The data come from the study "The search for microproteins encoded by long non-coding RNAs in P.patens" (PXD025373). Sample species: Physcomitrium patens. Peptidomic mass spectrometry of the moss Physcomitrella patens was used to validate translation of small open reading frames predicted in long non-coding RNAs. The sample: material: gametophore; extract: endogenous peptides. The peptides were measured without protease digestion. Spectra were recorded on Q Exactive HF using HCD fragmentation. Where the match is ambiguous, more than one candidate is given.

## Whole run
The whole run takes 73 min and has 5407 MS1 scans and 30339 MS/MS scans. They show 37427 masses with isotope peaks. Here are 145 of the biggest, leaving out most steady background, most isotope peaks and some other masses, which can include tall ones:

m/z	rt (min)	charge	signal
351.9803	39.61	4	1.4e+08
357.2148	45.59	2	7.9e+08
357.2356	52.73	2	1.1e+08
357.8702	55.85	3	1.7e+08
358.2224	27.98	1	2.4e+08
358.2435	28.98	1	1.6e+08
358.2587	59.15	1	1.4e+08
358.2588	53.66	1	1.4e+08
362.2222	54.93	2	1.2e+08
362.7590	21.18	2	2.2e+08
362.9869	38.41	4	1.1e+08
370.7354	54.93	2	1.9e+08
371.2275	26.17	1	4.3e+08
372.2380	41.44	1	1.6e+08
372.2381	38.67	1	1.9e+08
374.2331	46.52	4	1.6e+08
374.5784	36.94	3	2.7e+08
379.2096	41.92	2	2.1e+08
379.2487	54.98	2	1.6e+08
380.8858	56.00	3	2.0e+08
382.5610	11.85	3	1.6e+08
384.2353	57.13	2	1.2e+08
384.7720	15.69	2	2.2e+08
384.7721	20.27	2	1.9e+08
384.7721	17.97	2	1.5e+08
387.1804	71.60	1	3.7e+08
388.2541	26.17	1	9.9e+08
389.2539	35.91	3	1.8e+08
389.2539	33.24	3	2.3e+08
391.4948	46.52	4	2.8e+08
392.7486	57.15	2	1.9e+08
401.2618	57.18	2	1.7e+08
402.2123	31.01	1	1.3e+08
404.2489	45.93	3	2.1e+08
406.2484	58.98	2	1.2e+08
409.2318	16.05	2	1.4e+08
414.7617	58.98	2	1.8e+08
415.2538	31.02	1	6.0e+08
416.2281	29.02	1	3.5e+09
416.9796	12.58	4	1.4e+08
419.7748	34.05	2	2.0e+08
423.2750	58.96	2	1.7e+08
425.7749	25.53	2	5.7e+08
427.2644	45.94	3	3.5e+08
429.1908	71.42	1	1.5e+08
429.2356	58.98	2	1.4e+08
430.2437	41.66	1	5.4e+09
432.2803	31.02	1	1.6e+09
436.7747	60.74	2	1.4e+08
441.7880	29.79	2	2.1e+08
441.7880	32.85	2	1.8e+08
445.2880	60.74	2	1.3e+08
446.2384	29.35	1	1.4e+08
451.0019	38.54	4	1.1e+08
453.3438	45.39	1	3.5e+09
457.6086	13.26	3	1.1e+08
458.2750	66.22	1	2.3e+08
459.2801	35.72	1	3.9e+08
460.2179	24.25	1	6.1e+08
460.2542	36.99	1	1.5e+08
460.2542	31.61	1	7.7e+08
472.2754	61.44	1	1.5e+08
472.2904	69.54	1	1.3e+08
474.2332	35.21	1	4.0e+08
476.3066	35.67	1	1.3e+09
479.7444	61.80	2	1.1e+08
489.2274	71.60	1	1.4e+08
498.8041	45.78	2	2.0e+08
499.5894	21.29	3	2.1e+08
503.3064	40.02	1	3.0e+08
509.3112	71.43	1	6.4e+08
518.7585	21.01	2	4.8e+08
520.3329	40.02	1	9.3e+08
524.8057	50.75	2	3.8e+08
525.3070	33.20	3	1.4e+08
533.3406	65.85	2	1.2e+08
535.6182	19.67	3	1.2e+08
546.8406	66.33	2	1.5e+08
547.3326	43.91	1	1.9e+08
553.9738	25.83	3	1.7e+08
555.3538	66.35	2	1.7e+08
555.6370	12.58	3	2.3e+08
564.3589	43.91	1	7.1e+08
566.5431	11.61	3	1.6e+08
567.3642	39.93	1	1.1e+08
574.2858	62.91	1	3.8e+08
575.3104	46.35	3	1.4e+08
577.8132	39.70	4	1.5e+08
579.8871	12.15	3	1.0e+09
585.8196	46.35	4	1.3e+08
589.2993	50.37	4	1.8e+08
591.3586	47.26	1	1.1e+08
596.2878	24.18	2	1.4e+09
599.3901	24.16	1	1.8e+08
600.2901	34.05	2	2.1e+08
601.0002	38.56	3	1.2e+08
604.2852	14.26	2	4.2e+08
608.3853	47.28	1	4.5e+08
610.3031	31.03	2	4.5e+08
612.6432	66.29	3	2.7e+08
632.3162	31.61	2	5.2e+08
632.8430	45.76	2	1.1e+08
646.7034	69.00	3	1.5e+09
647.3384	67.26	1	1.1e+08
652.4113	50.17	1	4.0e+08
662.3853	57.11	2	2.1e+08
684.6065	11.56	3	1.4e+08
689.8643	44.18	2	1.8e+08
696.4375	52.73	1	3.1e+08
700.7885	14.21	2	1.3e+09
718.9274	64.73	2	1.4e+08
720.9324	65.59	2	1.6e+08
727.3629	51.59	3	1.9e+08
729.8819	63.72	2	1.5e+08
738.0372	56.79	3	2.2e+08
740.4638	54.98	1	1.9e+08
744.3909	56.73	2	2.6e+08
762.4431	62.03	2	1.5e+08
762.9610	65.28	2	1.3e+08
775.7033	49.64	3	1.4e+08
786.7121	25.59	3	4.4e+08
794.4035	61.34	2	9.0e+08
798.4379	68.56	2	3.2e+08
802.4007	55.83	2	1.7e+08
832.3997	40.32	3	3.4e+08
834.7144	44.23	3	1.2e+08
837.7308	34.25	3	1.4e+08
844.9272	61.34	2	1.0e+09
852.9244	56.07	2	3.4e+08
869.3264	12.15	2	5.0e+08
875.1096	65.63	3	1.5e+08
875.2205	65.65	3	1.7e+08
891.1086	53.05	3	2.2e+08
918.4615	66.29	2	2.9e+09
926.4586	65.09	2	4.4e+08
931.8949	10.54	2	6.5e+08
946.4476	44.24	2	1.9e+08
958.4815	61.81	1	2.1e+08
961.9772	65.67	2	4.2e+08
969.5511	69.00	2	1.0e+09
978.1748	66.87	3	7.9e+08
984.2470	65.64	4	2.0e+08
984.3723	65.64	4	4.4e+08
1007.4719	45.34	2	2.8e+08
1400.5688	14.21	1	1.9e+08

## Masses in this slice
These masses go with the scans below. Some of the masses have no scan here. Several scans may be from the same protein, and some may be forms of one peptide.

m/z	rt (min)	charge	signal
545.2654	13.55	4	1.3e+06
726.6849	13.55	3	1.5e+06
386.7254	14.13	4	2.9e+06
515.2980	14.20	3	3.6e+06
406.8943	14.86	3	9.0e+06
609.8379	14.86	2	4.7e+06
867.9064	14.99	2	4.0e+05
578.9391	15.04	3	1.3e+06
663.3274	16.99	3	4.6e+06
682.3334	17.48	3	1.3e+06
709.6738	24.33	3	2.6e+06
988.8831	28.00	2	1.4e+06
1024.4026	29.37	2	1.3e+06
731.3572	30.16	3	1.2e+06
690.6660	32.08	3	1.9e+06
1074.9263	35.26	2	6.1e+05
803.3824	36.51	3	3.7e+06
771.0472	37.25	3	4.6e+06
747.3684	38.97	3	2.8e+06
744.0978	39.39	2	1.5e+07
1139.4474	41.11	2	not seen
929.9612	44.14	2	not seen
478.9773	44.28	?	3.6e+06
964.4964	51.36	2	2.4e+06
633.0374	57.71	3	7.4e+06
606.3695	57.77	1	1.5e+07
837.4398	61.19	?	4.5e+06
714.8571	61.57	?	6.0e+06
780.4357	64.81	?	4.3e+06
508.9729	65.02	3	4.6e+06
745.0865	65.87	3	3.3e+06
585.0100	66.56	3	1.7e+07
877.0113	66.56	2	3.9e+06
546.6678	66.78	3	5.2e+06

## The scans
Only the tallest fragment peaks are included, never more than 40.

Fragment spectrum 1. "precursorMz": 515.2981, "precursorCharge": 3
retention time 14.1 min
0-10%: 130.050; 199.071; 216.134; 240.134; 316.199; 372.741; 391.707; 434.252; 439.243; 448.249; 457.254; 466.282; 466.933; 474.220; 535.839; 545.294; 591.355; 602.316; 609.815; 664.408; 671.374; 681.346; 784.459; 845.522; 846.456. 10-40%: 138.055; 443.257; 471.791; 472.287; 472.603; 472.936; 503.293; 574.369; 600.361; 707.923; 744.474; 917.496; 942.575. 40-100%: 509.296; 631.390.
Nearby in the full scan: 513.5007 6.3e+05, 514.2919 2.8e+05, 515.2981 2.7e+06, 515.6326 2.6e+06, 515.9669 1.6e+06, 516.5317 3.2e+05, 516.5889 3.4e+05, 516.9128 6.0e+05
Suggested sequence: [Acetyl]-SSKEKPTLGGTRIK, 99%
From: W2 domain-containing protein (LOC112296061, A9U4Y1)
Explained peaks: 574.37 (y5) | 631.39 (y6) | 316.20 (y6^2) | 744.47 (y7) | 372.74 (y7^2) | 845.52 (y8) | 942.58 (y9) | 471.79 (y9^2) | 535.84 (y10^2) | 600.36 (y11^2) | 664.41 (y12^2) | 707.92 (y13^2) | 472.29 (y13^3) | 130.05 (b1) | 474.22 (b4) | 602.32 (b5) | 457.25 (b8^2) | 591.36 (y11-H2O^2) | 199.07 (b2-H2O) | 391.71 (b7-H2O^2) | 448.25 (b8-H2O^2) | 509.30 (parent-H2O^3) | 216.13 (int(SK))

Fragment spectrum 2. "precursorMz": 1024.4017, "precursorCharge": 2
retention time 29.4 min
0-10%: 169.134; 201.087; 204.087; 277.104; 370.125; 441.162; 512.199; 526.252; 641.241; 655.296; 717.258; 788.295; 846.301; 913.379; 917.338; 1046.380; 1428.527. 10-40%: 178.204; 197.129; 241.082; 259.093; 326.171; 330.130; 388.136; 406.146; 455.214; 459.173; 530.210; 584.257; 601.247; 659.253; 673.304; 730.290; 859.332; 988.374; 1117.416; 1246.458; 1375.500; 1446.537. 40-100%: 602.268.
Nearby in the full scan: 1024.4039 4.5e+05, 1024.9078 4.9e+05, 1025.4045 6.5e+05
Suggested sequence: AEEEAAEEEEEEAPVEEE, 99%
From: Complex III subunit VI (LOC112277698, A0A7I4CS68)
Explained peaks: 277.10 (y2) | 406.15 (y3) | 602.27 (y5) | 673.30 (y6) | 201.09 (b2) | 330.13 (b3) | 459.17 (b4) | 530.21 (b5) | 601.25 (b6) | 730.29 (b7) | 859.33 (b8) | 988.37 (b9) | 1117.42 (b10) | 1246.46 (b11) | 1375.50 (b12) | 1446.54 (b13) | 259.09 (y2-H2O) | 388.14 (y3-H2O) | 584.26 (y5-H2O) | 655.30 (y6-H2O) | 913.38 (y8-H2O) | 441.16 (b4-H2O) | 512.20 (b5-H2O) | 1428.53 (b13-H2O) | 169.13 (int(PV-CO)) | 197.13 (int(PV)) | 326.17 (int(PVE)) | 455.21 (int(PVEE))

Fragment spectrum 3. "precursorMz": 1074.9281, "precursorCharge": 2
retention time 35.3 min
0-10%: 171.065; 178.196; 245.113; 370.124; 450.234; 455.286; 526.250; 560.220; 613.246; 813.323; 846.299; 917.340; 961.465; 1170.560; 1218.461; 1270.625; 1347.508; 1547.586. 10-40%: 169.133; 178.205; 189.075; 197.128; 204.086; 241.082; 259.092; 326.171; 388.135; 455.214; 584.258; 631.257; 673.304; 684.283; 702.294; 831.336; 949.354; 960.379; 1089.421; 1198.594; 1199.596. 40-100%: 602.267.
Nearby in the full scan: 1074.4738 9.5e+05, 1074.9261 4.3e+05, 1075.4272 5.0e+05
Compared with scan 2, this peptide measures about 101.05 Da heavier. Recurring here: that scan's y5 and y6. Shifted by that mass: that scan's b4 to 560.22 (b5 here), b5 to 631.26 (b6 here), b6 to 702.29 (b7 here), b7 to 831.34 (b8 here), b8 to 960.38 (b9 here).
Suggested sequence: TAEEEAAEEEEEEAPVEEE, 99%
From: Complex III subunit VI (LOC112277698, A0A7I4CS68)
Explained peaks: 602.27 (y5) | 673.30 (y6) | 560.22 (b5) | 631.26 (b6) | 702.29 (b7) | 831.34 (b8) | 960.38 (b9) | 1089.42 (b10) | 1218.46 (b11) | 1347.51 (b12) | 1547.59 (b14) | 259.09 (y2-H2O) | 388.14 (y3-H2O) | 584.26 (y5-H2O) | 613.25 (b6-H2O) | 684.28 (b7-H2O) | 813.32 (b8-H2O) | 169.13 (int(PV-CO)) | 197.13 (int(PV)) | 326.17 (int(PVE)) | 455.21 (int(PVEE))

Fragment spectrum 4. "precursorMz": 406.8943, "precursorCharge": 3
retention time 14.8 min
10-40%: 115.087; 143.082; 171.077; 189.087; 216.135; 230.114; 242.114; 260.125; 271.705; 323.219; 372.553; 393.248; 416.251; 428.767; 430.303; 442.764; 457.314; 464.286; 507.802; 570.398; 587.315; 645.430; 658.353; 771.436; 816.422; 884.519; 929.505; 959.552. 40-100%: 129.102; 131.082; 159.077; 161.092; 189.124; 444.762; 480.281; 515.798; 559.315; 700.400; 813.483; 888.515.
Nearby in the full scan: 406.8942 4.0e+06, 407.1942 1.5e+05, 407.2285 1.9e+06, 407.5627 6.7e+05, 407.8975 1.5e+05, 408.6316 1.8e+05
Suggested sequence: GTTAAKAGTGLTVA, 99%
From: non-specific serine/threonine protein kinase (LOC112285024, A0A7I4EL58)
Explained peaks: 189.12 (y2) | 888.52 (y10) | 444.76 (y10^2) | 959.55 (y11) | 480.28 (y11^2) | 159.08 (b2) | 260.13 (b3) | 658.35 (b8) | 816.42 (b10) | 929.51 (b11) | 242.11 (b3-H2O) | 131.08 (a2) | 230.11 (int(AGT))

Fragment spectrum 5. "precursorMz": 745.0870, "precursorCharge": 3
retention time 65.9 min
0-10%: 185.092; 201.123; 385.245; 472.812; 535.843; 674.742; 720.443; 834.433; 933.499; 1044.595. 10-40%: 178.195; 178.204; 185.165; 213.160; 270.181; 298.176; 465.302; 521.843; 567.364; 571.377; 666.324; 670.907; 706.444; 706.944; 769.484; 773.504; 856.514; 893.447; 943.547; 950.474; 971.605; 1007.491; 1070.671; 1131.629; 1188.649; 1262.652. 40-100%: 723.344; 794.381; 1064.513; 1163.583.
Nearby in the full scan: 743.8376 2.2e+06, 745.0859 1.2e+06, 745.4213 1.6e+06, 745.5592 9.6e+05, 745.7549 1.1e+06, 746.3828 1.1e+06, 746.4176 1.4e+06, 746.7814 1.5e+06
Suggested sequence: [Acetyl]-AAILRKYIVVGGGVAGGYAARE, 99%
From: monodehydroascorbate reductase (NADH) (LOC112287000, A0A2K1K1E8)
Explained peaks: 666.32 (y6) | 723.34 (y7) | 794.38 (y8) | 893.45 (y9) | 950.47 (y10) | 1007.49 (y11) | 1064.51 (y12) | 1163.58 (y13) | 1262.65 (y14) | 185.09 (b2) | 298.18 (b3) | 567.36 (b5) | 971.61 (b8) | 1070.67 (b9) | 535.84 (b9^2) | 670.91 (b13^2) | 720.44 (b14^2) | 270.18 (a3) | 185.17 (int(IV-CO)) | 213.16 (int(IV))

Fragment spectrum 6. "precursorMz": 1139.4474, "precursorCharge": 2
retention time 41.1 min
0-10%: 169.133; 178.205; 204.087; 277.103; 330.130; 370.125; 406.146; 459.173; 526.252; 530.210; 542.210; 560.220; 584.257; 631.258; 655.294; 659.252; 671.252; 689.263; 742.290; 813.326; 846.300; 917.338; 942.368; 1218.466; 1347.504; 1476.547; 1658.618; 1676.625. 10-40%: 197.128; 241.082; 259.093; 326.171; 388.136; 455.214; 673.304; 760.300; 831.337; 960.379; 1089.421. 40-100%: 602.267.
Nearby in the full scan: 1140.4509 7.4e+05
Relative to scan 3, this peptide measures about 129.04 Da heavier. Shared peaks include scan 3's y5 and y6. Moved by the same mass: that scan's b5 to 689.26 (b6 here), b6 to 760.30 (b7 here), b7 to 831.34 (b8 here), b8 to 960.38 (b9 here), b9 to 1089.42 (b10 here).
Suggested sequence: ETAEEEAAEEEEEEAPVEEE, 99%
From: Complex III subunit VI (LOC112277698, A0A7I4CS68)
Explained peaks: 277.10 (y2) | 406.15 (y3) | 602.27 (y5) | 673.30 (y6) | 560.22 (b5) | 689.26 (b6) | 760.30 (b7) | 831.34 (b8) | 960.38 (b9) | 1089.42 (b10) | 1218.47 (b11) | 1347.50 (b12) | 1476.55 (b13) | 1676.63 (b15) | 259.09 (y2-H2O) | 388.14 (y3-H2O) | 584.26 (y5-H2O) | 655.29 (y6-H2O) | 542.21 (b5-H2O) | 671.25 (b6-H2O) | 742.29 (b7-H2O) | 813.33 (b8-H2O) | 942.37 (b9-H2O) | 1658.62 (b15-H2O) | 169.13 (int(PV-CO)) | 197.13 (int(PV)) | 326.17 (int(PVE)) | 330.13 (int(AEE)) | 455.21 (int(PVEE)) | 459.17 (int(AEEE))

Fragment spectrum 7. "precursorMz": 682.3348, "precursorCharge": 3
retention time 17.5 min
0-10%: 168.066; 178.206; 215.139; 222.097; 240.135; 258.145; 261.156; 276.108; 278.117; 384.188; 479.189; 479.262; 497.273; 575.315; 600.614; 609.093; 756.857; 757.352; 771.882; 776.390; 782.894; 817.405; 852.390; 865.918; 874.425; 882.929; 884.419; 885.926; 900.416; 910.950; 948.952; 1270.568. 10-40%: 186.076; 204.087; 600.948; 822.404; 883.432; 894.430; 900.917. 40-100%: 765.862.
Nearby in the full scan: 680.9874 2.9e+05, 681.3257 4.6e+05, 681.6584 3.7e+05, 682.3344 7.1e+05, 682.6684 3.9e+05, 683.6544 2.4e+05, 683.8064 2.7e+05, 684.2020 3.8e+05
Suggested sequence: GSIGSLPAGSQDQAGQSKDNK, 90%
From: Uncharacterized protein (LOC112291947, A0A2K1JH32)
Explained peaks: 261.16 (y2) | 776.39 (y7) | 765.86 (y15^2) | 822.40 (y16^2) | 865.92 (y17^2) | 894.43 (y18^2) | 258.15 (b3) | 756.86 (y15-H2O^2) | 757.35 (y15-NH3^2) | 240.14 (b3-H2O) | 384.19 (b5-H2O) | 497.27 (b6-H2O) | 884.42 (b19-NH3^2)

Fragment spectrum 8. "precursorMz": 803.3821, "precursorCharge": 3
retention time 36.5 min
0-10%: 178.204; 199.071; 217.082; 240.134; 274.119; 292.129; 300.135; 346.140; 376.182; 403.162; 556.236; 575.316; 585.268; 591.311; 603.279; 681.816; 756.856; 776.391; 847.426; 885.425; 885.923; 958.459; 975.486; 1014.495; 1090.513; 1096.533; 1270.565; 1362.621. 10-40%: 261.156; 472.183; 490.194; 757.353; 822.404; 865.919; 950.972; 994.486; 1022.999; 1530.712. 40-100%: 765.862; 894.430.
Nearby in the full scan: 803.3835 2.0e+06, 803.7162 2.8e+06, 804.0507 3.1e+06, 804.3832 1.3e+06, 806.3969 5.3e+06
Against scan 7, the neutral mass is about 363.14 Da heavier. Recurring here: that scan's y2, y7, y15^2, y16^2, y17^2 and y18^2.
Suggested sequence: ESFGSIGSLPAGSQDQAGQSKDNK, 99%
From: Uncharacterized protein (LOC112291947, A0A2K1JH32)
Explained peaks: 261.16 (y2) | 376.18 (y3) | 591.31 (y5) | 776.39 (y7) | 847.43 (y8) | 1090.51 (y10) | 1362.62 (y13) | 681.82 (y13^2) | 1530.71 (y15) | 765.86 (y15^2) | 822.40 (y16^2) | 865.92 (y17^2) | 894.43 (y18^2) | 950.97 (y19^2) | 994.49 (y20^2) | 1023.00 (y21^2) | 1096.53 (y22^2) | 217.08 (b2) | 975.49 (b10) | 958.46 (y9-NH3) | 756.86 (y15-H2O^2) | 757.35 (y15-NH3^2) | 885.43 (y18-H2O^2) | 885.92 (y18-NH3^2) | 1014.50 (y21-NH3^2) | 199.07 (b2-H2O) | 346.14 (b3-H2O) | 403.16 (b4-H2O) | 490.19 (b5-H2O) | 603.28 (b6-H2O) | 274.12 (int(SFG-H2O)) | 292.13 (int(SFG)) | 556.24 (int(PAGSQD))

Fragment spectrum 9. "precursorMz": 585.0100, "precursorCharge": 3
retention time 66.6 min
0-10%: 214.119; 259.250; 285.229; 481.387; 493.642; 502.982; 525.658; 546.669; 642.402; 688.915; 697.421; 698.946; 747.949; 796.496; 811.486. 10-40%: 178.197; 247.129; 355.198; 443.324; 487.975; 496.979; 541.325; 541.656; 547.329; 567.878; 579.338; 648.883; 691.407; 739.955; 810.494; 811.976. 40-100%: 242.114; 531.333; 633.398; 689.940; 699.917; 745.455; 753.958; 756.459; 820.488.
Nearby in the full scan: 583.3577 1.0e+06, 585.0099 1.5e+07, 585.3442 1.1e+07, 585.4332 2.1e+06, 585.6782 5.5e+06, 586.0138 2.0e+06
Suggested sequence: [Acetyl]-AQLMSVARRLKPLLD, 99%
From: Protein groES (LOC112281655, A0A2K1KLZ8)
Explained peaks: 247.13 (y2) | 699.92 (y12^2) | 756.46 (y13^2) | 820.49 (y14^2) | 547.33 (y14^3) | 242.11 (b2) | 355.20 (b3) | 648.88 (b11^2) | 753.96 (b13^2) | 810.49 (b14^2) | 691.41 (y12-NH3^2) | 747.95 (y13-NH3^2) | 811.49 (y14-H2O^2) | 811.98 (y14-NH3^2) | 214.12 (a2) | 579.34 (parent-NH3^3)

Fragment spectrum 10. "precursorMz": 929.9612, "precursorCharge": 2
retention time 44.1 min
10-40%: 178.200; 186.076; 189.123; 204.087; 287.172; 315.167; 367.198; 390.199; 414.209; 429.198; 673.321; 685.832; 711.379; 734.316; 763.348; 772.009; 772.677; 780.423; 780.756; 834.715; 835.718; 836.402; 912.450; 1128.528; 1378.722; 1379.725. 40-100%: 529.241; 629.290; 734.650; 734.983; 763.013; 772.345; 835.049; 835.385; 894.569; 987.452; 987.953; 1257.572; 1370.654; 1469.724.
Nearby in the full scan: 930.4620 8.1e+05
Suggested sequence: REQPTVNSTDELVSGGLG, 90%
From: monodehydroascorbate reductase (NADH) (LOC112287000, A0A2K1K1E8)
Explained peaks: 189.12 (y2) | 390.20 (y5) | 414.21 (b3) | 711.38 (b6) | 912.45 (b8) | 1128.53 (b10) | 1257.57 (b11) | 629.29 (b11^2) | 1370.65 (b12) | 685.83 (b12^2) | 1469.72 (b13) | 315.17 (int(TVN))

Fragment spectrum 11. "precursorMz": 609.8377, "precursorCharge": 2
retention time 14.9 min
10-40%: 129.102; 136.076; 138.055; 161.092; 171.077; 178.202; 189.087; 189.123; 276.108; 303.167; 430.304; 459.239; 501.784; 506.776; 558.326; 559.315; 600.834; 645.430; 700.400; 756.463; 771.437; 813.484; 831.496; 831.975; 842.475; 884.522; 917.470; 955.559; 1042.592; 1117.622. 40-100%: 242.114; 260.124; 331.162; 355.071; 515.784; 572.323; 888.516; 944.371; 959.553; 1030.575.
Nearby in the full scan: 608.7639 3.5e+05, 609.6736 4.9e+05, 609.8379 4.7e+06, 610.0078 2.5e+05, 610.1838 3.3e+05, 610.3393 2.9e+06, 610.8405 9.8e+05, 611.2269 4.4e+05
Same neutral mass as scan 4, in a different charge state and at about the same time. Shared peaks include scan 4's b3, y2, y10 and y11.
Suggested sequence: GTTAAKAGTGLTVA, 55% / GTTAAKAGTGTLVA, 5% / other, 40%
These differ by one swap of neighbours.
From: non-specific serine/threonine protein kinase (LOC112285024, A0A7I4EL58), if the peptide is right
Explained peaks (first sequence): 189.12 (y2) | 888.52 (y10) | 959.55 (y11) | 260.12 (b3) | 331.16 (b4) | 515.78 (b12^2) | 1042.59 (y12-H2O) | 572.32 (y13-H2O^2) | 242.11 (b3-H2O) | 506.78 (b12-H2O^2) | 303.17 (a4) | 600.83 (parent-H2O^2)

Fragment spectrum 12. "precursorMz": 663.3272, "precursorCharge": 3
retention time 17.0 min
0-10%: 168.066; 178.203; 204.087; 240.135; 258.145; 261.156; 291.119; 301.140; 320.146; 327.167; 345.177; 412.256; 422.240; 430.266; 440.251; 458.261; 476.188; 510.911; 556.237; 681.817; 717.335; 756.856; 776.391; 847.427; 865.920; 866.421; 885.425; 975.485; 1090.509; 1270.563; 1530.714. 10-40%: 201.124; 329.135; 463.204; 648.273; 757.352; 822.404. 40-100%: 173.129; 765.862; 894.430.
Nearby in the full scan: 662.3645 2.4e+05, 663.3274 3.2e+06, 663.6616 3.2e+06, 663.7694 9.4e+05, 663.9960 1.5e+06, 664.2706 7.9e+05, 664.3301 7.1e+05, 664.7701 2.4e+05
Compared with scan 7, this peptide measures about 57.02 Da lighter. Shared peaks include that scan's y2, y7, y15^2, y16^2, y17^2 and y18^2. Moved by the same mass: scan 7's b3 to 201.12 (b2 here).
Suggested sequence: SIGSLPAGSQDQAGQSKDNK, 99%
From: Uncharacterized protein (LOC112291947, A0A2K1JH32)
Explained peaks: 261.16 (y2) | 776.39 (y7) | 847.43 (y8) | 975.49 (y9) | 1090.51 (y10) | 681.82 (y13^2) | 717.34 (y14^2) | 1530.71 (y15) | 765.86 (y15^2) | 822.40 (y16^2) | 865.92 (y17^2) | 894.43 (y18^2) | 201.12 (b2) | 258.15 (b3) | 345.18 (b4) | 458.26 (b5) | 756.86 (y15-H2O^2) | 757.35 (y15-NH3^2) | 885.43 (y18-H2O^2) | 240.14 (b3-H2O) | 327.17 (b4-H2O) | 440.25 (b5-H2O) | 173.13 (a2) | 430.27 (a5) | 556.24 (int(PAGSQD)) | 866.42 (y17^2+i)

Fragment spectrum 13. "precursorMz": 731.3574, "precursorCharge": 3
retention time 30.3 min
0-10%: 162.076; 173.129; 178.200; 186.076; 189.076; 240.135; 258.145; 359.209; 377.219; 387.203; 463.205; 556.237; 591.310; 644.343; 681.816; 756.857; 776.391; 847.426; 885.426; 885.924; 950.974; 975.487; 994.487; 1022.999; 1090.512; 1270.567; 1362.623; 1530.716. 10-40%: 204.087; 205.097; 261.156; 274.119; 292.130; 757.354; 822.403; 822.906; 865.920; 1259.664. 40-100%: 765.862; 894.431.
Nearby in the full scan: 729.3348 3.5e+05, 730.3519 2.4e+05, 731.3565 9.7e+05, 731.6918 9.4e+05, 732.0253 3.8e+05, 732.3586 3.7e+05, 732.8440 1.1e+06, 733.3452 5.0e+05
Compared with scan 7, this peptide measures about 147.07 Da heavier. Shared peaks include that scan's y2, y7, y15^2, y16^2, y17^2 and y18^2.
Suggested sequence: FGSIGSLPAGSQDQAGQSKDNK, 99%
From: Uncharacterized protein (LOC112291947, A0A2K1JH32)
Explained peaks: 261.16 (y2) | 591.31 (y5) | 776.39 (y7) | 847.43 (y8) | 975.49 (y9) | 1090.51 (y10) | 1362.62 (y13) | 681.82 (y13^2) | 1530.72 (y15) | 765.86 (y15^2) | 822.40 (y16^2) | 865.92 (y17^2) | 894.43 (y18^2) | 950.97 (y19^2) | 994.49 (y20^2) | 1023.00 (y21^2) | 205.10 (b2) | 292.13 (b3) | 756.86 (y15-H2O^2) | 757.35 (y15-NH3^2) | 885.43 (y18-H2O^2) | 885.92 (y18-NH3^2) | 274.12 (b3-H2O) | 387.20 (b4-H2O) | 644.34 (b7-H2O) | 240.14 (int(GSI-H2O)) | 258.15 (int(GSI)) | 556.24 (int(PAGSQD)) | 822.91 (y16^2+i)

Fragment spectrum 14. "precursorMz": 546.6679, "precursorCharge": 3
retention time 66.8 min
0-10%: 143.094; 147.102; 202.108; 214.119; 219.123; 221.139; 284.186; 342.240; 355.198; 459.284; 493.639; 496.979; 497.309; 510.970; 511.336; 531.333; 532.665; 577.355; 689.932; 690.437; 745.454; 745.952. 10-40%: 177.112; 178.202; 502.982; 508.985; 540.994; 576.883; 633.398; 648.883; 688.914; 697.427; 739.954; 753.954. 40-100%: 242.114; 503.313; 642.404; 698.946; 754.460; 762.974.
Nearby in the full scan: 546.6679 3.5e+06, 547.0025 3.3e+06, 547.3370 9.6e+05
Relative to scan 9, this peptide measures about 115.03 Da lighter. Recurring here: that scan's b2, b3, b11^2 and b13^2. Moved by the same mass, divided by the ion's charge: that scan's y12^2 to 642.40 (y11^2 here), y13^2 to 698.95 (y12^2 here), y14^2 to 762.97 (y13^2 here), y14^3 to 508.99 (y13^3 here).
Suggested sequence: [Acetyl]-AQLMSVARRLKPLL, 90%
From: Protein groES (LOC112281655, A0A2K1KLZ8)
Explained peaks: 342.24 (y3) | 576.88 (y10^2) | 642.40 (y11^2) | 698.95 (y12^2) | 762.97 (y13^2) | 508.99 (y13^3) | 242.11 (b2) | 355.20 (b3) | 648.88 (b11^2) | 753.95 (b13^2) | 633.40 (y11-H2O^2) | 690.44 (y12-NH3^2) | 754.46 (y13-NH3^2) | 214.12 (a2) | 540.99 (parent-NH3^3)

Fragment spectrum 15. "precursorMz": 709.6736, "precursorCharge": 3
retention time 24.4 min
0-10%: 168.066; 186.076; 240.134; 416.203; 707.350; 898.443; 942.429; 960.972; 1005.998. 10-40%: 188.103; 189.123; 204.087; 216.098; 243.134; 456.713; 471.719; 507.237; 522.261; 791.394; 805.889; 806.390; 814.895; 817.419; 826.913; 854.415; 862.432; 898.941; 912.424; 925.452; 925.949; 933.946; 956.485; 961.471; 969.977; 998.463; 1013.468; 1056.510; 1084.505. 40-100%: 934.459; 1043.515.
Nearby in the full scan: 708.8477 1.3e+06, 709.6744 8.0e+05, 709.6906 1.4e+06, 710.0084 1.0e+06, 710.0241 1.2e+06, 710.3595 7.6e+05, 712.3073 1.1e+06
Suggested sequence: ALGRGDDEQAAPESGRNAAEL, 90%
From: spermidine synthase (LOC112279130, A9RFU9)
Explained peaks: 817.42 (y8) | 1043.52 (y10) | 522.26 (y10^2) | 942.43 (b9) | 471.72 (b9^2) | 1013.47 (b10) | 507.24 (b10^2) | 1084.51 (b11) | 805.89 (b16^2) | 933.95 (b19^2) | 998.46 (b20^2) | 243.13 (y2-H2O) | 1056.51 (a11) | 240.13 (int(AAP)) | 806.39 (b16^2+i)

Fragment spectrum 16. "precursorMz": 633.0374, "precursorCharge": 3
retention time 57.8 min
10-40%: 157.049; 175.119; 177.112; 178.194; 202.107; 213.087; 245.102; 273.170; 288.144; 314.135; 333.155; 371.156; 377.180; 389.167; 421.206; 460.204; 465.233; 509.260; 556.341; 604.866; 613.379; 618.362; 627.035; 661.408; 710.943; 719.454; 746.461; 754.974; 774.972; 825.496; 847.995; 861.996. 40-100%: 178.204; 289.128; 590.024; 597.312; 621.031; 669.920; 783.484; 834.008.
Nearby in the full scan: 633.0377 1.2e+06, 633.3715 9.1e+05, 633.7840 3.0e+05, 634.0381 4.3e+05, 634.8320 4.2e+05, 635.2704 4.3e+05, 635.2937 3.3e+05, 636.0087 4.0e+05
Suggested sequence: [Acetyl]-STTGAVLGVIRASRPTLR, 90%
From: PI31 proteasome regulator N-terminal domain-containing protein (LOC112289503, A0A7I4AH06)
Explained peaks: 175.12 (y1) | 613.38 (y11^2) | 669.92 (y12^2) | 719.45 (y13^2) | 754.97 (y14^2) | 783.48 (y15^2) | 834.01 (y16^2) | 556.34 (y16^3) | 590.02 (y17^3) | 389.17 (b4) | 460.20 (b5) | 862.00 (b17^2) | 604.87 (y11-NH3^2) | 661.41 (y12-NH3^2) | 710.94 (y13-NH3^2) | 746.46 (y14-NH3^2) | 774.97 (y15-NH3^2) | 825.50 (y16-NH3^2) | 213.09 (b2-H2O) | 314.14 (b3-H2O) | 371.16 (b4-H2O) | 627.04 (parent-H2O^3)

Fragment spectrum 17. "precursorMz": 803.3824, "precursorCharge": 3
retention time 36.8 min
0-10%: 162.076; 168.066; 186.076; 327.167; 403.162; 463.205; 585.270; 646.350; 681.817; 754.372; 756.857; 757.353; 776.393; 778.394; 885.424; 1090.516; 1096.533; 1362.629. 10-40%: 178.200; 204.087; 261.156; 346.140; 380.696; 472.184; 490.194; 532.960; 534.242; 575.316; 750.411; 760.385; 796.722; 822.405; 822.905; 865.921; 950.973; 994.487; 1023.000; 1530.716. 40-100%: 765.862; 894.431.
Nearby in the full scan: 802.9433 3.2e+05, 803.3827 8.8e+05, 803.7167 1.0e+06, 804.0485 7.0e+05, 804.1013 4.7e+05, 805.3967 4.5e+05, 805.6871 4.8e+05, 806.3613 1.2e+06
Same precursor as scan 8 and at about the same time. Recurring here: that scan's y15^2, y16^2, y17^2, y18^2, y19^2, y20^2, y21^2 and y22^2.
Suggested sequence: ESFGSIGSLPAGSQDQAGQSKDNK, 99%
From: Uncharacterized protein (LOC112291947, A0A2K1JH32)
Explained peaks: 261.16 (y2) | 776.39 (y7) | 1090.52 (y10) | 1362.63 (y13) | 681.82 (y13^2) | 1530.72 (y15) | 765.86 (y15^2) | 822.41 (y16^2) | 865.92 (y17^2) | 894.43 (y18^2) | 950.97 (y19^2) | 994.49 (y20^2) | 1023.00 (y21^2) | 1096.53 (y22^2) | 756.86 (y15-H2O^2) | 757.35 (y15-NH3^2) | 885.42 (y18-H2O^2) | 346.14 (b3-H2O) | 403.16 (b4-H2O) | 490.19 (b5-H2O) | 822.91 (y16^2+i)

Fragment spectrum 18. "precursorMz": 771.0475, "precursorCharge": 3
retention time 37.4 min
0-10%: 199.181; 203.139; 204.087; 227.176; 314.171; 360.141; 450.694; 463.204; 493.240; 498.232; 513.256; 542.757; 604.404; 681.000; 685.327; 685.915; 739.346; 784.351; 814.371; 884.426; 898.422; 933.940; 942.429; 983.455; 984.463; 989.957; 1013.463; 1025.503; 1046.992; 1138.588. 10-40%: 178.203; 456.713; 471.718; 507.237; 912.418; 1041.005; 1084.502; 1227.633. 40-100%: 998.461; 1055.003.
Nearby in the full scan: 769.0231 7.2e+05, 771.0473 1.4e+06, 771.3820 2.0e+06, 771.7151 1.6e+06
Compared with scan 15, this peptide measures about 184.12 Da heavier. Shared peaks include scan 15's b9, b9^2, b10, b10^2, b11, b19^2 and b20^2. Shifted by that mass: scan 15's y10 to 1227.63 (y12 here).
Suggested sequence: ALGRGDDEQAAPESGRNAAELIA, 90%
From: spermidine synthase (LOC112279130, A9RFU9)
Explained peaks: 203.14 (y2) | 1227.63 (y12) | 685.33 (b7) | 814.37 (b8) | 942.43 (b9) | 471.72 (b9^2) | 1013.46 (b10) | 507.24 (b10^2) | 1084.50 (b11) | 542.76 (b11^2) | 898.42 (b18^2) | 933.94 (b19^2) | 998.46 (b20^2) | 1055.00 (b21^2) | 463.20 (b9-NH3^2) | 498.23 (b10-H2O^2) | 199.18 (int(LI-CO)) | 227.18 (int(LI)) | 314.17 (int(AEL))

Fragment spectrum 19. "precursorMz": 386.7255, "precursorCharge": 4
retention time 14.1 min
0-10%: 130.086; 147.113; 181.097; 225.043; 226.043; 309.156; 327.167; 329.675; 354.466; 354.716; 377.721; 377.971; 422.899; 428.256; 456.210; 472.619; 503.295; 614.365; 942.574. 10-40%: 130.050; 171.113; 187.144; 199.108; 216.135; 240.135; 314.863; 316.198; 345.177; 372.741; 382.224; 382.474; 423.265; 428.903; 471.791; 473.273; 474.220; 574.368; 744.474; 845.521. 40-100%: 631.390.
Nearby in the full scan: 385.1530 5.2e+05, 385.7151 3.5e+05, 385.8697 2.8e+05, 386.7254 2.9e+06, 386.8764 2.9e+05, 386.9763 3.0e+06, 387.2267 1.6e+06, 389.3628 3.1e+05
Same neutral mass as scan 1, in a different charge state and at about the same time. The peaks in common include scan 1's y5, y6, y6^2, y7, y7^2, y8, y9 and y9^2.
Suggested sequence: [Acetyl]-SSKEKPTLGGTRIK, 99%
From: W2 domain-containing protein (LOC112296061, A9U4Y1)
Explained peaks: 147.11 (y1) | 574.37 (y5) | 631.39 (y6) | 316.20 (y6^2) | 744.47 (y7) | 372.74 (y7^2) | 845.52 (y8) | 423.27 (y8^2) | 942.57 (y9) | 471.79 (y9^2) | 314.86 (y9^3) | 354.47 (y13^4) | 130.05 (b1) | 345.18 (b3) | 474.22 (b4) | 428.90 (b12^3) | 130.09 (y1-NH3) | 614.37 (y6-NH3) | 327.17 (b3-H2O) | 456.21 (b4-H2O) | 382.22 (parent-H2O^4) | 382.47 (parent-NH3^4) | 171.11 (int(LG)) | 181.10 (int(PT-H2O)) | 199.11 (int(PT)) | 216.14 (int(SK)) | 473.27 (int(SKEK)) | 354.72 (y13^4+i)

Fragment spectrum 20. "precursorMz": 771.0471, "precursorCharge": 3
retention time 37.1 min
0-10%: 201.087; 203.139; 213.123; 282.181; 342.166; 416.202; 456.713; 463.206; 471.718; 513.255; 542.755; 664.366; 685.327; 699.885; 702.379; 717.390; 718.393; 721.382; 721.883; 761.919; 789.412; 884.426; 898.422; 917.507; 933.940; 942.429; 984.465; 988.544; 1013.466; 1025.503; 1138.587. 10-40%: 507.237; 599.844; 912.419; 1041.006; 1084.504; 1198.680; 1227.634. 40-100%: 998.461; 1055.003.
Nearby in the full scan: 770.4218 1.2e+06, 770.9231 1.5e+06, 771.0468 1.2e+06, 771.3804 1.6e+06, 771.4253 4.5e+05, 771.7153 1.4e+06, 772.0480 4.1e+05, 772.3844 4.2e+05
The same precursor as scan 18 and at about the same time. Recurring here: that scan's b11, b11^2, b18^2, b19^2, b20^2, b21^2, y2 and y12.
Suggested sequence: ALGRGDDEQAAPESGRNAAELIA, 90%
From: spermidine synthase (LOC112279130, A9RFU9)
Explained peaks: 203.14 (y2) | 1227.63 (y12) | 685.33 (b7) | 942.43 (b9) | 471.72 (b9^2) | 1013.47 (b10) | 507.24 (b10^2) | 1084.50 (b11) | 542.76 (b11^2) | 898.42 (b18^2) | 933.94 (b19^2) | 998.46 (b20^2) | 1055.00 (b21^2) | 463.21 (b9-NH3^2) | 201.09 (int(AE))

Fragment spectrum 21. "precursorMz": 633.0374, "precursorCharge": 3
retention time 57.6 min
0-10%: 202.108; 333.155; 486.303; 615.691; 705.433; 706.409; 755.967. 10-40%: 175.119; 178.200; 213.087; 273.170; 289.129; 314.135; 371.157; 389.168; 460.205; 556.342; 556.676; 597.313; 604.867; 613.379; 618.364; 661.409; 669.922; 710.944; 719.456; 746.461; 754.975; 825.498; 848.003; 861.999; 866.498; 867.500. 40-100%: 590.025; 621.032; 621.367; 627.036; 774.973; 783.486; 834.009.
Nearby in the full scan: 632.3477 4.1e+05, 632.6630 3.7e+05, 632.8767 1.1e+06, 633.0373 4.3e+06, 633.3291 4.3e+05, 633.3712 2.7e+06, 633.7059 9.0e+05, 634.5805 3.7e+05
Same precursor as scan 16 and at about the same time. Shared peaks include that scan's y11^2, y12^2, y13^2, y14^2, y15^2, y16^2, y16^3 and y17^3.
Suggested sequence: [Acetyl]-STTGAVLGVIRASRPTLR, 90%
From: PI31 proteasome regulator N-terminal domain-containing protein (LOC112289503, A0A7I4AH06)
Explained peaks: 175.12 (y1) | 486.30 (y4) | 613.38 (y11^2) | 669.92 (y12^2) | 719.46 (y13^2) | 754.98 (y14^2) | 783.49 (y15^2) | 834.01 (y16^2) | 556.34 (y16^3) | 590.03 (y17^3) | 389.17 (b4) | 460.21 (b5) | 706.41 (b14^2) | 862.00 (b17^2) | 604.87 (y11-NH3^2) | 661.41 (y12-NH3^2) | 710.94 (y13-NH3^2) | 746.46 (y14-NH3^2) | 774.97 (y15-NH3^2) | 825.50 (y16-NH3^2) | 213.09 (b2-H2O) | 314.14 (b3-H2O) | 371.16 (b4-H2O) | 627.04 (parent-H2O^3) | 556.68 (y16^3+i)

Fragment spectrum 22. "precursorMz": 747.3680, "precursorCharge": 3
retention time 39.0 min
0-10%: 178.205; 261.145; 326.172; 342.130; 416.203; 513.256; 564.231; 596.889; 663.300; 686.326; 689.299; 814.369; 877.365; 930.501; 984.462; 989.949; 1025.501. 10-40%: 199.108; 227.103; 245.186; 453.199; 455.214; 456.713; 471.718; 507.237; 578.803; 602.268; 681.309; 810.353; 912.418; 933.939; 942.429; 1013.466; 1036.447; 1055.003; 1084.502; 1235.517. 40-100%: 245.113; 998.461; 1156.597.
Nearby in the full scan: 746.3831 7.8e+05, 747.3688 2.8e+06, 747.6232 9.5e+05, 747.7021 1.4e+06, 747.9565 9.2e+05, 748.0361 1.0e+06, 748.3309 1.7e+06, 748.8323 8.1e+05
Compared with scan 20, this peptide measures about 71.04 Da lighter. Shared peaks include that scan's b9, b9^2, b10, b10^2, b11, b19^2, b20^2 and b21^2. Shifted by that mass: that scan's y12 to 1156.60 (y11 here).
Suggested sequence: ALGRGDDEQAAPESGRNAAELI, 90%
From: spermidine synthase (LOC112279130, A9RFU9)
Explained peaks: 245.19 (y2) | 930.50 (y9) | 1156.60 (y11) | 578.80 (y11^2) | 814.37 (b8) | 942.43 (b9) | 471.72 (b9^2) | 1013.47 (b10) | 507.24 (b10^2) | 1084.50 (b11) | 933.94 (b19^2) | 998.46 (b20^2) | 1055.00 (b21^2) | 989.95 (b20-NH3^2) | 199.11 (int(PE-CO)) | 227.10 (int(PE))

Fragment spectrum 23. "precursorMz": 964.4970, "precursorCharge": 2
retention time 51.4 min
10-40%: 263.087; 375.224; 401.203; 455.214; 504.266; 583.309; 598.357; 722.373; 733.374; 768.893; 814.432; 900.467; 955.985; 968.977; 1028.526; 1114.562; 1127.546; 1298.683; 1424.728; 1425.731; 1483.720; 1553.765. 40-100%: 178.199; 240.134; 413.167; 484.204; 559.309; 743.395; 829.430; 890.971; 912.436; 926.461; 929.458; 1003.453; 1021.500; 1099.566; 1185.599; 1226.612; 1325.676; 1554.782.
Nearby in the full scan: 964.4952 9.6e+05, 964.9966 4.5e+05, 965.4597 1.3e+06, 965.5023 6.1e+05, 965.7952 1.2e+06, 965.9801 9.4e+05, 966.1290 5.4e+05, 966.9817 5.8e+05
Suggested sequence: [Acetyl]-AESTAKIADVAPEVEKVE, 99%
From: Uncharacterized protein (LOC112291531, A9SBK2)
Explained peaks: 375.22 (y3) | 504.27 (y4) | 829.43 (y7) | 900.47 (y8) | 1114.56 (y10) | 1185.60 (y11) | 1298.68 (y12) | 743.40 (b7) | 814.43 (b8) | 929.46 (b9) | 1028.53 (b10) | 1099.57 (b11) | 1424.73 (b14) | 1553.77 (b15) | 890.97 (b17^2) | 413.17 (b4-H2O) | 484.20 (b5-H2O) | 912.44 (b9-NH3) | 955.99 (parent-NH3^2) | 455.21 (int(PEVE)) | 583.31 (int(PEVEK)) | 1425.73 (b14+i)
Further peaks fit a co-eluting peptide: DRLGGLNTGDAGVVGTAIDE/2 at m/z 965.48, with 263.09 (y2) | 1127.55 (b12) | 1226.61 (b13) | 1325.68 (b14) | 1554.78 (b17)

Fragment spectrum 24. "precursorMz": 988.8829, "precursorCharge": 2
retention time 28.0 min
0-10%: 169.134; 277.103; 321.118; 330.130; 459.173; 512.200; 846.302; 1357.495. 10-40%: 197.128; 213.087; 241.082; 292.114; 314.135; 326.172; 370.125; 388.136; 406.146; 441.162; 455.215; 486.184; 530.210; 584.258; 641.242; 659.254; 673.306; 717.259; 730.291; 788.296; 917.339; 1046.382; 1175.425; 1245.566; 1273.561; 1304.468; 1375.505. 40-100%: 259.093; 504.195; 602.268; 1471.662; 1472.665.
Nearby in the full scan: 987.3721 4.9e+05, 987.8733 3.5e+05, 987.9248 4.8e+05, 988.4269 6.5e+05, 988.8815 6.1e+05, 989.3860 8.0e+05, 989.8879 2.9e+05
Relative to scan 2, this peptide measures about 71.04 Da lighter. Shared peaks include that scan's y2, y3, y5 and y6. Moved by the same mass: scan 2's b3 to 259.09 (b2 here), b4 to 388.14 (b3 here), b5 to 459.17 (b4 here), b6 to 530.21 (b5 here), b7 to 659.25 (b6 here).
Suggested sequence: EEEAAEEEEEEAPVEEE, 99%
From: Complex III subunit VI (LOC112277698, A0A7I4CS68)
Explained peaks: 277.10 (y2) | 406.15 (y3) | 602.27 (y5) | 673.31 (y6) | 259.09 (b2) | 388.14 (b3) | 459.17 (b4) | 530.21 (b5) | 659.25 (b6) | 788.30 (b7) | 917.34 (b8) | 1046.38 (b9) | 1175.43 (b10) | 1304.47 (b11) | 1375.51 (b12) | 584.26 (y5-H2O) | 241.08 (b2-H2O) | 370.13 (b3-H2O) | 441.16 (b4-H2O) | 512.20 (b5-H2O) | 641.24 (b6-H2O) | 1357.50 (b12-H2O) | 169.13 (int(PV-CO)) | 197.13 (int(PV)) | 326.17 (int(PVE)) | 330.13 (int(EEA)) | 455.22 (int(PVEE))

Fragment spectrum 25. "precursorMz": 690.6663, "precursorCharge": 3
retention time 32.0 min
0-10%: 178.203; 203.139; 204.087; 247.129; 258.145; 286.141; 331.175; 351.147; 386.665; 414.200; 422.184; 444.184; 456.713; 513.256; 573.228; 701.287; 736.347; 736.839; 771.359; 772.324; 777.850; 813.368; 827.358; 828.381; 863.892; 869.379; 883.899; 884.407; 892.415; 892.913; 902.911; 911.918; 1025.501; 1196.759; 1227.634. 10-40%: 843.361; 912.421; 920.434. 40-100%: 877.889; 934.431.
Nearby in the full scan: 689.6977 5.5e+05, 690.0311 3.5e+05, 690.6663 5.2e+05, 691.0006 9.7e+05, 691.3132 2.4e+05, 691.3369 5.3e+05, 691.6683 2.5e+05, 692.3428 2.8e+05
Relative to scan 20, the neutral mass is about 241.14 Da lighter. Shared peaks include that scan's y2 and y12. Shifted by that mass, divided by the ion's charge: scan 20's b7 to 444.18 (b4 here), b9 to 701.29 (b6 here), b9^2 to 351.15 (b6^2 here), b10 to 772.32 (b7 here), b10^2 to 386.67 (b7^2 here).
Suggested sequence: RGDDEQAAPESGRNAAELIA, 90%
From: spermidine synthase (LOC112279130, A9RFU9)
Explained peaks: 203.14 (y2) | 1227.63 (y12) | 444.18 (b4) | 573.23 (b5) | 701.29 (b6) | 351.15 (b6^2) | 772.32 (b7) | 386.67 (b7^2) | 843.36 (b8) | 422.18 (b8^2) | 777.85 (b15^2) | 813.37 (b16^2) | 877.89 (b17^2) | 934.43 (b18^2) | 869.38 (b17-NH3^2)

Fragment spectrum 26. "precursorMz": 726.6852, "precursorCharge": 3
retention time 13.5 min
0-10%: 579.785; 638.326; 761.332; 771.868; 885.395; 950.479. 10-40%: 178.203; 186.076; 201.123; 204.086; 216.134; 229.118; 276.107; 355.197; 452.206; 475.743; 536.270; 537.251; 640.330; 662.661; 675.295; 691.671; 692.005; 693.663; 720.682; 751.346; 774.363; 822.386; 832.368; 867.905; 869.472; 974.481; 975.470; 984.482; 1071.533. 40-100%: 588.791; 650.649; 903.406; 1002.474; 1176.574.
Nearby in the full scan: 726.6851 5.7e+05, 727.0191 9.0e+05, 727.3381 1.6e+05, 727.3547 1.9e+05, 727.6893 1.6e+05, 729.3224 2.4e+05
Suggested sequence: VESKSDDAAVPEKADVTKDSS, 99%
From: RanBD1 domain-containing protein (LOC112290134, A0A2K1JLW4)
Explained peaks: 537.25 (y5) | 751.35 (y7) | 822.39 (y8) | 950.48 (y9) | 475.74 (y9^2) | 1176.57 (y11) | 588.79 (y11^2) | 638.33 (y12^2) | 867.91 (y17^2) | 975.47 (y19^2) | 650.65 (y19^3) | 693.66 (y20^3) | 229.12 (b2) | 761.33 (b7) | 832.37 (b8) | 903.41 (b9) | 452.21 (b9^2) | 1002.47 (b10) | 771.87 (b15^2) | 579.79 (y11-H2O^2) | 885.40 (b9-H2O) | 201.12 (a2) | 974.48 (a10) | 720.68 (parent-H2O^3) | 216.13 (int(SK)) | 355.20 (int(PEK)) | 640.33 (int(PEKADV))

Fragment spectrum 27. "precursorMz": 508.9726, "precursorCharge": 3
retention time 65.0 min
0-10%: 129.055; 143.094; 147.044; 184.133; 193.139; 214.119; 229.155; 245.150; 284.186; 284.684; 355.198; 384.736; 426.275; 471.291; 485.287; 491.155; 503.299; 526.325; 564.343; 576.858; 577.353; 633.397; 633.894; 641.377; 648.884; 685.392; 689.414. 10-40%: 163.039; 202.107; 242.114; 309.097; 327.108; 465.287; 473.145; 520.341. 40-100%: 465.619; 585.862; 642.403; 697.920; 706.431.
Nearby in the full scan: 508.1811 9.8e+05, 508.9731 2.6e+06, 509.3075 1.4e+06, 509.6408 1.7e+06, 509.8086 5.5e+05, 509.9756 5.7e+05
Compared with scan 14, this peptide measures about 113.09 Da lighter. The peaks in common include that scan's b2, b3 and b11^2. Moved by the same mass, divided by the ion's charge: that scan's y3 to 229.16 (y2 here), y10^2 to 520.34 (y9^2 here), y11^2 to 585.86 (y10^2 here), y12^2 to 642.40 (y11^2 here), y13^2 to 706.43 (y12^2 here).
Suggested sequence: [Acetyl]-AQLMSVARRLKPL, 90%
From: Protein groES (LOC112281655, A0A2K1KLZ8)
Explained peaks: 229.16 (y2) | 520.34 (y9^2) | 585.86 (y10^2) | 642.40 (y11^2) | 706.43 (y12^2) | 471.29 (y12^3) | 242.11 (b2) | 355.20 (b3) | 648.88 (b11^2) | 576.86 (y10-H2O^2) | 577.35 (y10-NH3^2) | 633.40 (y11-H2O^2) | 633.89 (y11-NH3^2) | 697.92 (y12-NH3^2) | 214.12 (a2) | 503.30 (parent-NH3^3)

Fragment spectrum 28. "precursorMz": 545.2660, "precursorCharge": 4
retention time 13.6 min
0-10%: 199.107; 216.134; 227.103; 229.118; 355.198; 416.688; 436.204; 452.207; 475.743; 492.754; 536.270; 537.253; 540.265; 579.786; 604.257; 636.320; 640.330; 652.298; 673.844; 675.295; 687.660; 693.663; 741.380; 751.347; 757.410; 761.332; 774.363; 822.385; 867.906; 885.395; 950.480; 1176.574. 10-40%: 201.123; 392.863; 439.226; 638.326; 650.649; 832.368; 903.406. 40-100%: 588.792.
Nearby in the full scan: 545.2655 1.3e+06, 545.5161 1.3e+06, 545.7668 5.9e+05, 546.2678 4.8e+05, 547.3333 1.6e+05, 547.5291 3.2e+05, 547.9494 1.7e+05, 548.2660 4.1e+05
Same neutral mass as scan 26, in a different charge state and at about the same time. The peaks in common include that scan's y9, y9^2, y11, y11^2, y12^2, y17^2, y19^3 and y20^3.
Suggested sequence: VESKSDDAAVPEKADVTKDSS, 99%
From: RanBD1 domain-containing protein (LOC112290134, A0A2K1JLW4)
Explained peaks: 436.20 (y4) | 537.25 (y5) | 636.32 (y6) | 751.35 (y7) | 822.39 (y8) | 950.48 (y9) | 475.74 (y9^2) | 540.27 (y10^2) | 1176.57 (y11) | 588.79 (y11^2) | 392.86 (y11^3) | 638.33 (y12^2) | 673.84 (y13^2) | 867.91 (y17^2) | 650.65 (y19^3) | 693.66 (y20^3) | 229.12 (b2) | 761.33 (b7) | 832.37 (b8) | 416.69 (b8^2) | 903.41 (b9) | 452.21 (b9^2) | 579.79 (y11-H2O^2) | 885.40 (b9-H2O) | 201.12 (a2) | 199.11 (int(PE-CO)) | 216.13 (int(SK)) | 227.10 (int(PE)) | 355.20 (int(PEK)) | 640.33 (int(PEKADV))

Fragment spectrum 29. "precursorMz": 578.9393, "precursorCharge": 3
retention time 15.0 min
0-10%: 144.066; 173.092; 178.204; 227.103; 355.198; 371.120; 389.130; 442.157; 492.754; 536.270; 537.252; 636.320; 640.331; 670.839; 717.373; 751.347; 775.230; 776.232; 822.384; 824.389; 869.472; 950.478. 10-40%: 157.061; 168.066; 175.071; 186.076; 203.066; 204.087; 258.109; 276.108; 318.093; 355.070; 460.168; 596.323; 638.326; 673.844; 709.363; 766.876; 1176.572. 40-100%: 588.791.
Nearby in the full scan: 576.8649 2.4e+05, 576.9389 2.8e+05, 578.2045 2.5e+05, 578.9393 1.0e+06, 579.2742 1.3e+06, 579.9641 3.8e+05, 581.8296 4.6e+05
Relative to scan 26, the neutral mass is about 443.24 Da lighter. Recurring here: scan 26's y5, y7, y8, y9, y11, y11^2 and y12^2. Moved by the same mass: scan 26's b7 to 318.09 (b3 here), b8 to 389.13 (b4 here), b9 to 460.17 (b5 here).
Suggested sequence: SDDAAVPEKADVTKDSS, 99%
From: RanBD1 domain-containing protein (LOC112290134, A0A2K1JLW4)
Explained peaks: 537.25 (y5) | 636.32 (y6) | 751.35 (y7) | 822.38 (y8) | 950.48 (y9) | 1176.57 (y11) | 588.79 (y11^2) | 638.33 (y12^2) | 673.84 (y13^2) | 709.36 (y14^2) | 766.88 (y15^2) | 824.39 (y16^2) | 203.07 (b2) | 318.09 (b3) | 389.13 (b4) | 460.17 (b5) | 371.12 (b4-H2O) | 442.16 (b5-H2O) | 175.07 (a2) | 227.10 (int(PE)) | 258.11 (int(DAA)) | 355.20 (int(PEK)) | 640.33 (int(PEKADV))

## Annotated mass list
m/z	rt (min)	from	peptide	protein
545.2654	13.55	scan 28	VESKSDDAAVPEKADVTKDSS	RanBD1 domain-containing protein (A0A2K1JLW4)
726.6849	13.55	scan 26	VESKSDDAAVPEKADVTKDSS	RanBD1 domain-containing protein (A0A2K1JLW4)
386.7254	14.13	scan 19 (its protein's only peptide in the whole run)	[Acetyl]-SSKEKPTLGGTRIK	W2 domain-containing protein (A9U4Y1) (rests on one peptide)
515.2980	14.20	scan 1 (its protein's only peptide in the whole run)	[Acetyl]-SSKEKPTLGGTRIK	W2 domain-containing protein (A9U4Y1) (rests on one peptide)
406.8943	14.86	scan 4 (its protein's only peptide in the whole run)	GTTAAKAGTGLTVA	non-specific serine/threonine protein kinase (A0A7I4EL58) (rests on one peptide)
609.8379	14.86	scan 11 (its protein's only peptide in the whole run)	GTTAAKAGTGLTVA (uncertain)	non-specific serine/threonine protein kinase (A0A7I4EL58), if the peptide is right (rests on one peptide)
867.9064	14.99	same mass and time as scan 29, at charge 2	SDDAAVPEKADVTKDSS	RanBD1 domain-containing protein (A0A2K1JLW4)
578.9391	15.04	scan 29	SDDAAVPEKADVTKDSS	RanBD1 domain-containing protein (A0A2K1JLW4)
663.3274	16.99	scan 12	SIGSLPAGSQDQAGQSKDNK	Uncharacterized protein (A0A2K1JH32)
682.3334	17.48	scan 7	GSIGSLPAGSQDQAGQSKDNK	Uncharacterized protein (A0A2K1JH32)
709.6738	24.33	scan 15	ALGRGDDEQAAPESGRNAAEL	spermidine synthase (A9RFU9)
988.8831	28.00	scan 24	EEEAAEEEEEEAPVEEE	Complex III subunit VI (A0A7I4CS68)
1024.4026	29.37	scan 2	AEEEAAEEEEEEAPVEEE	Complex III subunit VI (A0A7I4CS68)
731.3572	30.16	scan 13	FGSIGSLPAGSQDQAGQSKDNK	Uncharacterized protein (A0A2K1JH32)
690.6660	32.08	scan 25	RGDDEQAAPESGRNAAELIA	spermidine synthase (A9RFU9)
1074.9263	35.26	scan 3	TAEEEAAEEEEEEAPVEEE	Complex III subunit VI (A0A7I4CS68)
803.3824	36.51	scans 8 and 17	ESFGSIGSLPAGSQDQAGQSKDNK	Uncharacterized protein (A0A2K1JH32)
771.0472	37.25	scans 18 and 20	ALGRGDDEQAAPESGRNAAELIA	spermidine synthase (A9RFU9)
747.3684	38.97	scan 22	ALGRGDDEQAAPESGRNAAELI	spermidine synthase (A9RFU9)
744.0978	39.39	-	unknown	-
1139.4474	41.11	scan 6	ETAEEEAAEEEEEEAPVEEE	Complex III subunit VI (A0A7I4CS68)
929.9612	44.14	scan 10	REQPTVNSTDELVSGGLG	monodehydroascorbate reductase (NADH) (A0A2K1K1E8)
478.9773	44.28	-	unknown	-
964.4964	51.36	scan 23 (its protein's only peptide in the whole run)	[Acetyl]-AESTAKIADVAPEVEKVE	Uncharacterized protein (A9SBK2) (rests on one peptide)
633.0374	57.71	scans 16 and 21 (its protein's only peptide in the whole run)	[Acetyl]-STTGAVLGVIRASRPTLR	PI31 proteasome regulator N-terminal domain-containing protein (A0A7I4AH06) (rests on one peptide)
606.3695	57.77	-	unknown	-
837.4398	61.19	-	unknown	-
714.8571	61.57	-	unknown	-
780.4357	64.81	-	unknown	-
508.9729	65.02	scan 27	[Acetyl]-AQLMSVARRLKPL	Protein groES (A0A2K1KLZ8)
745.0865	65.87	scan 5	[Acetyl]-AAILRKYIVVGGGVAGGYAARE	monodehydroascorbate reductase (NADH) (A0A2K1K1E8)
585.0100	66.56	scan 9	[Acetyl]-AQLMSVARRLKPLLD	Protein groES (A0A2K1KLZ8)
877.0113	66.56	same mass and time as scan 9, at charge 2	[Acetyl]-AQLMSVARRLKPLLD	Protein groES (A0A2K1KLZ8)
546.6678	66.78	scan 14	[Acetyl]-AQLMSVARRLKPLL	Protein groES (A0A2K1KLZ8)

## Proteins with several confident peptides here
- Scans 2, 3, 6 and 24: 4 peptides of Complex III subunit VI (LOC112277698, A0A7I4CS68). These scans cover residues 105-124 of its 192 residues.
- Scans 5 and 10: 2 peptides of monodehydroascorbate reductase (NADH) (LOC112287000, A0A2K1K1E8). These scans cover residues 23-44 and 433-450 of its 455 residues.
- Scans 7, 8, 12, 13 and 17: 4 peptides of Uncharacterized protein (LOC112291947, A0A2K1JH32). These scans cover residues 221-244 of its 244 residues.
- Scans 9, 14 and 27: 3 peptides of Protein groES (LOC112281655, A0A2K1KLZ8). These scans cover residues 2-16 of its 106 residues.
- Scans 15, 18, 20, 22 and 25: 4 peptides of spermidine synthase (LOC112279130, A9RFU9). These scans cover residues 2-24 of its 341 residues.
- Scans 26, 28 and 29: 2 peptides of RanBD1 domain-containing protein (LOC112290134, A0A2K1JLW4). These scans cover residues 198-218 of its 218 residues.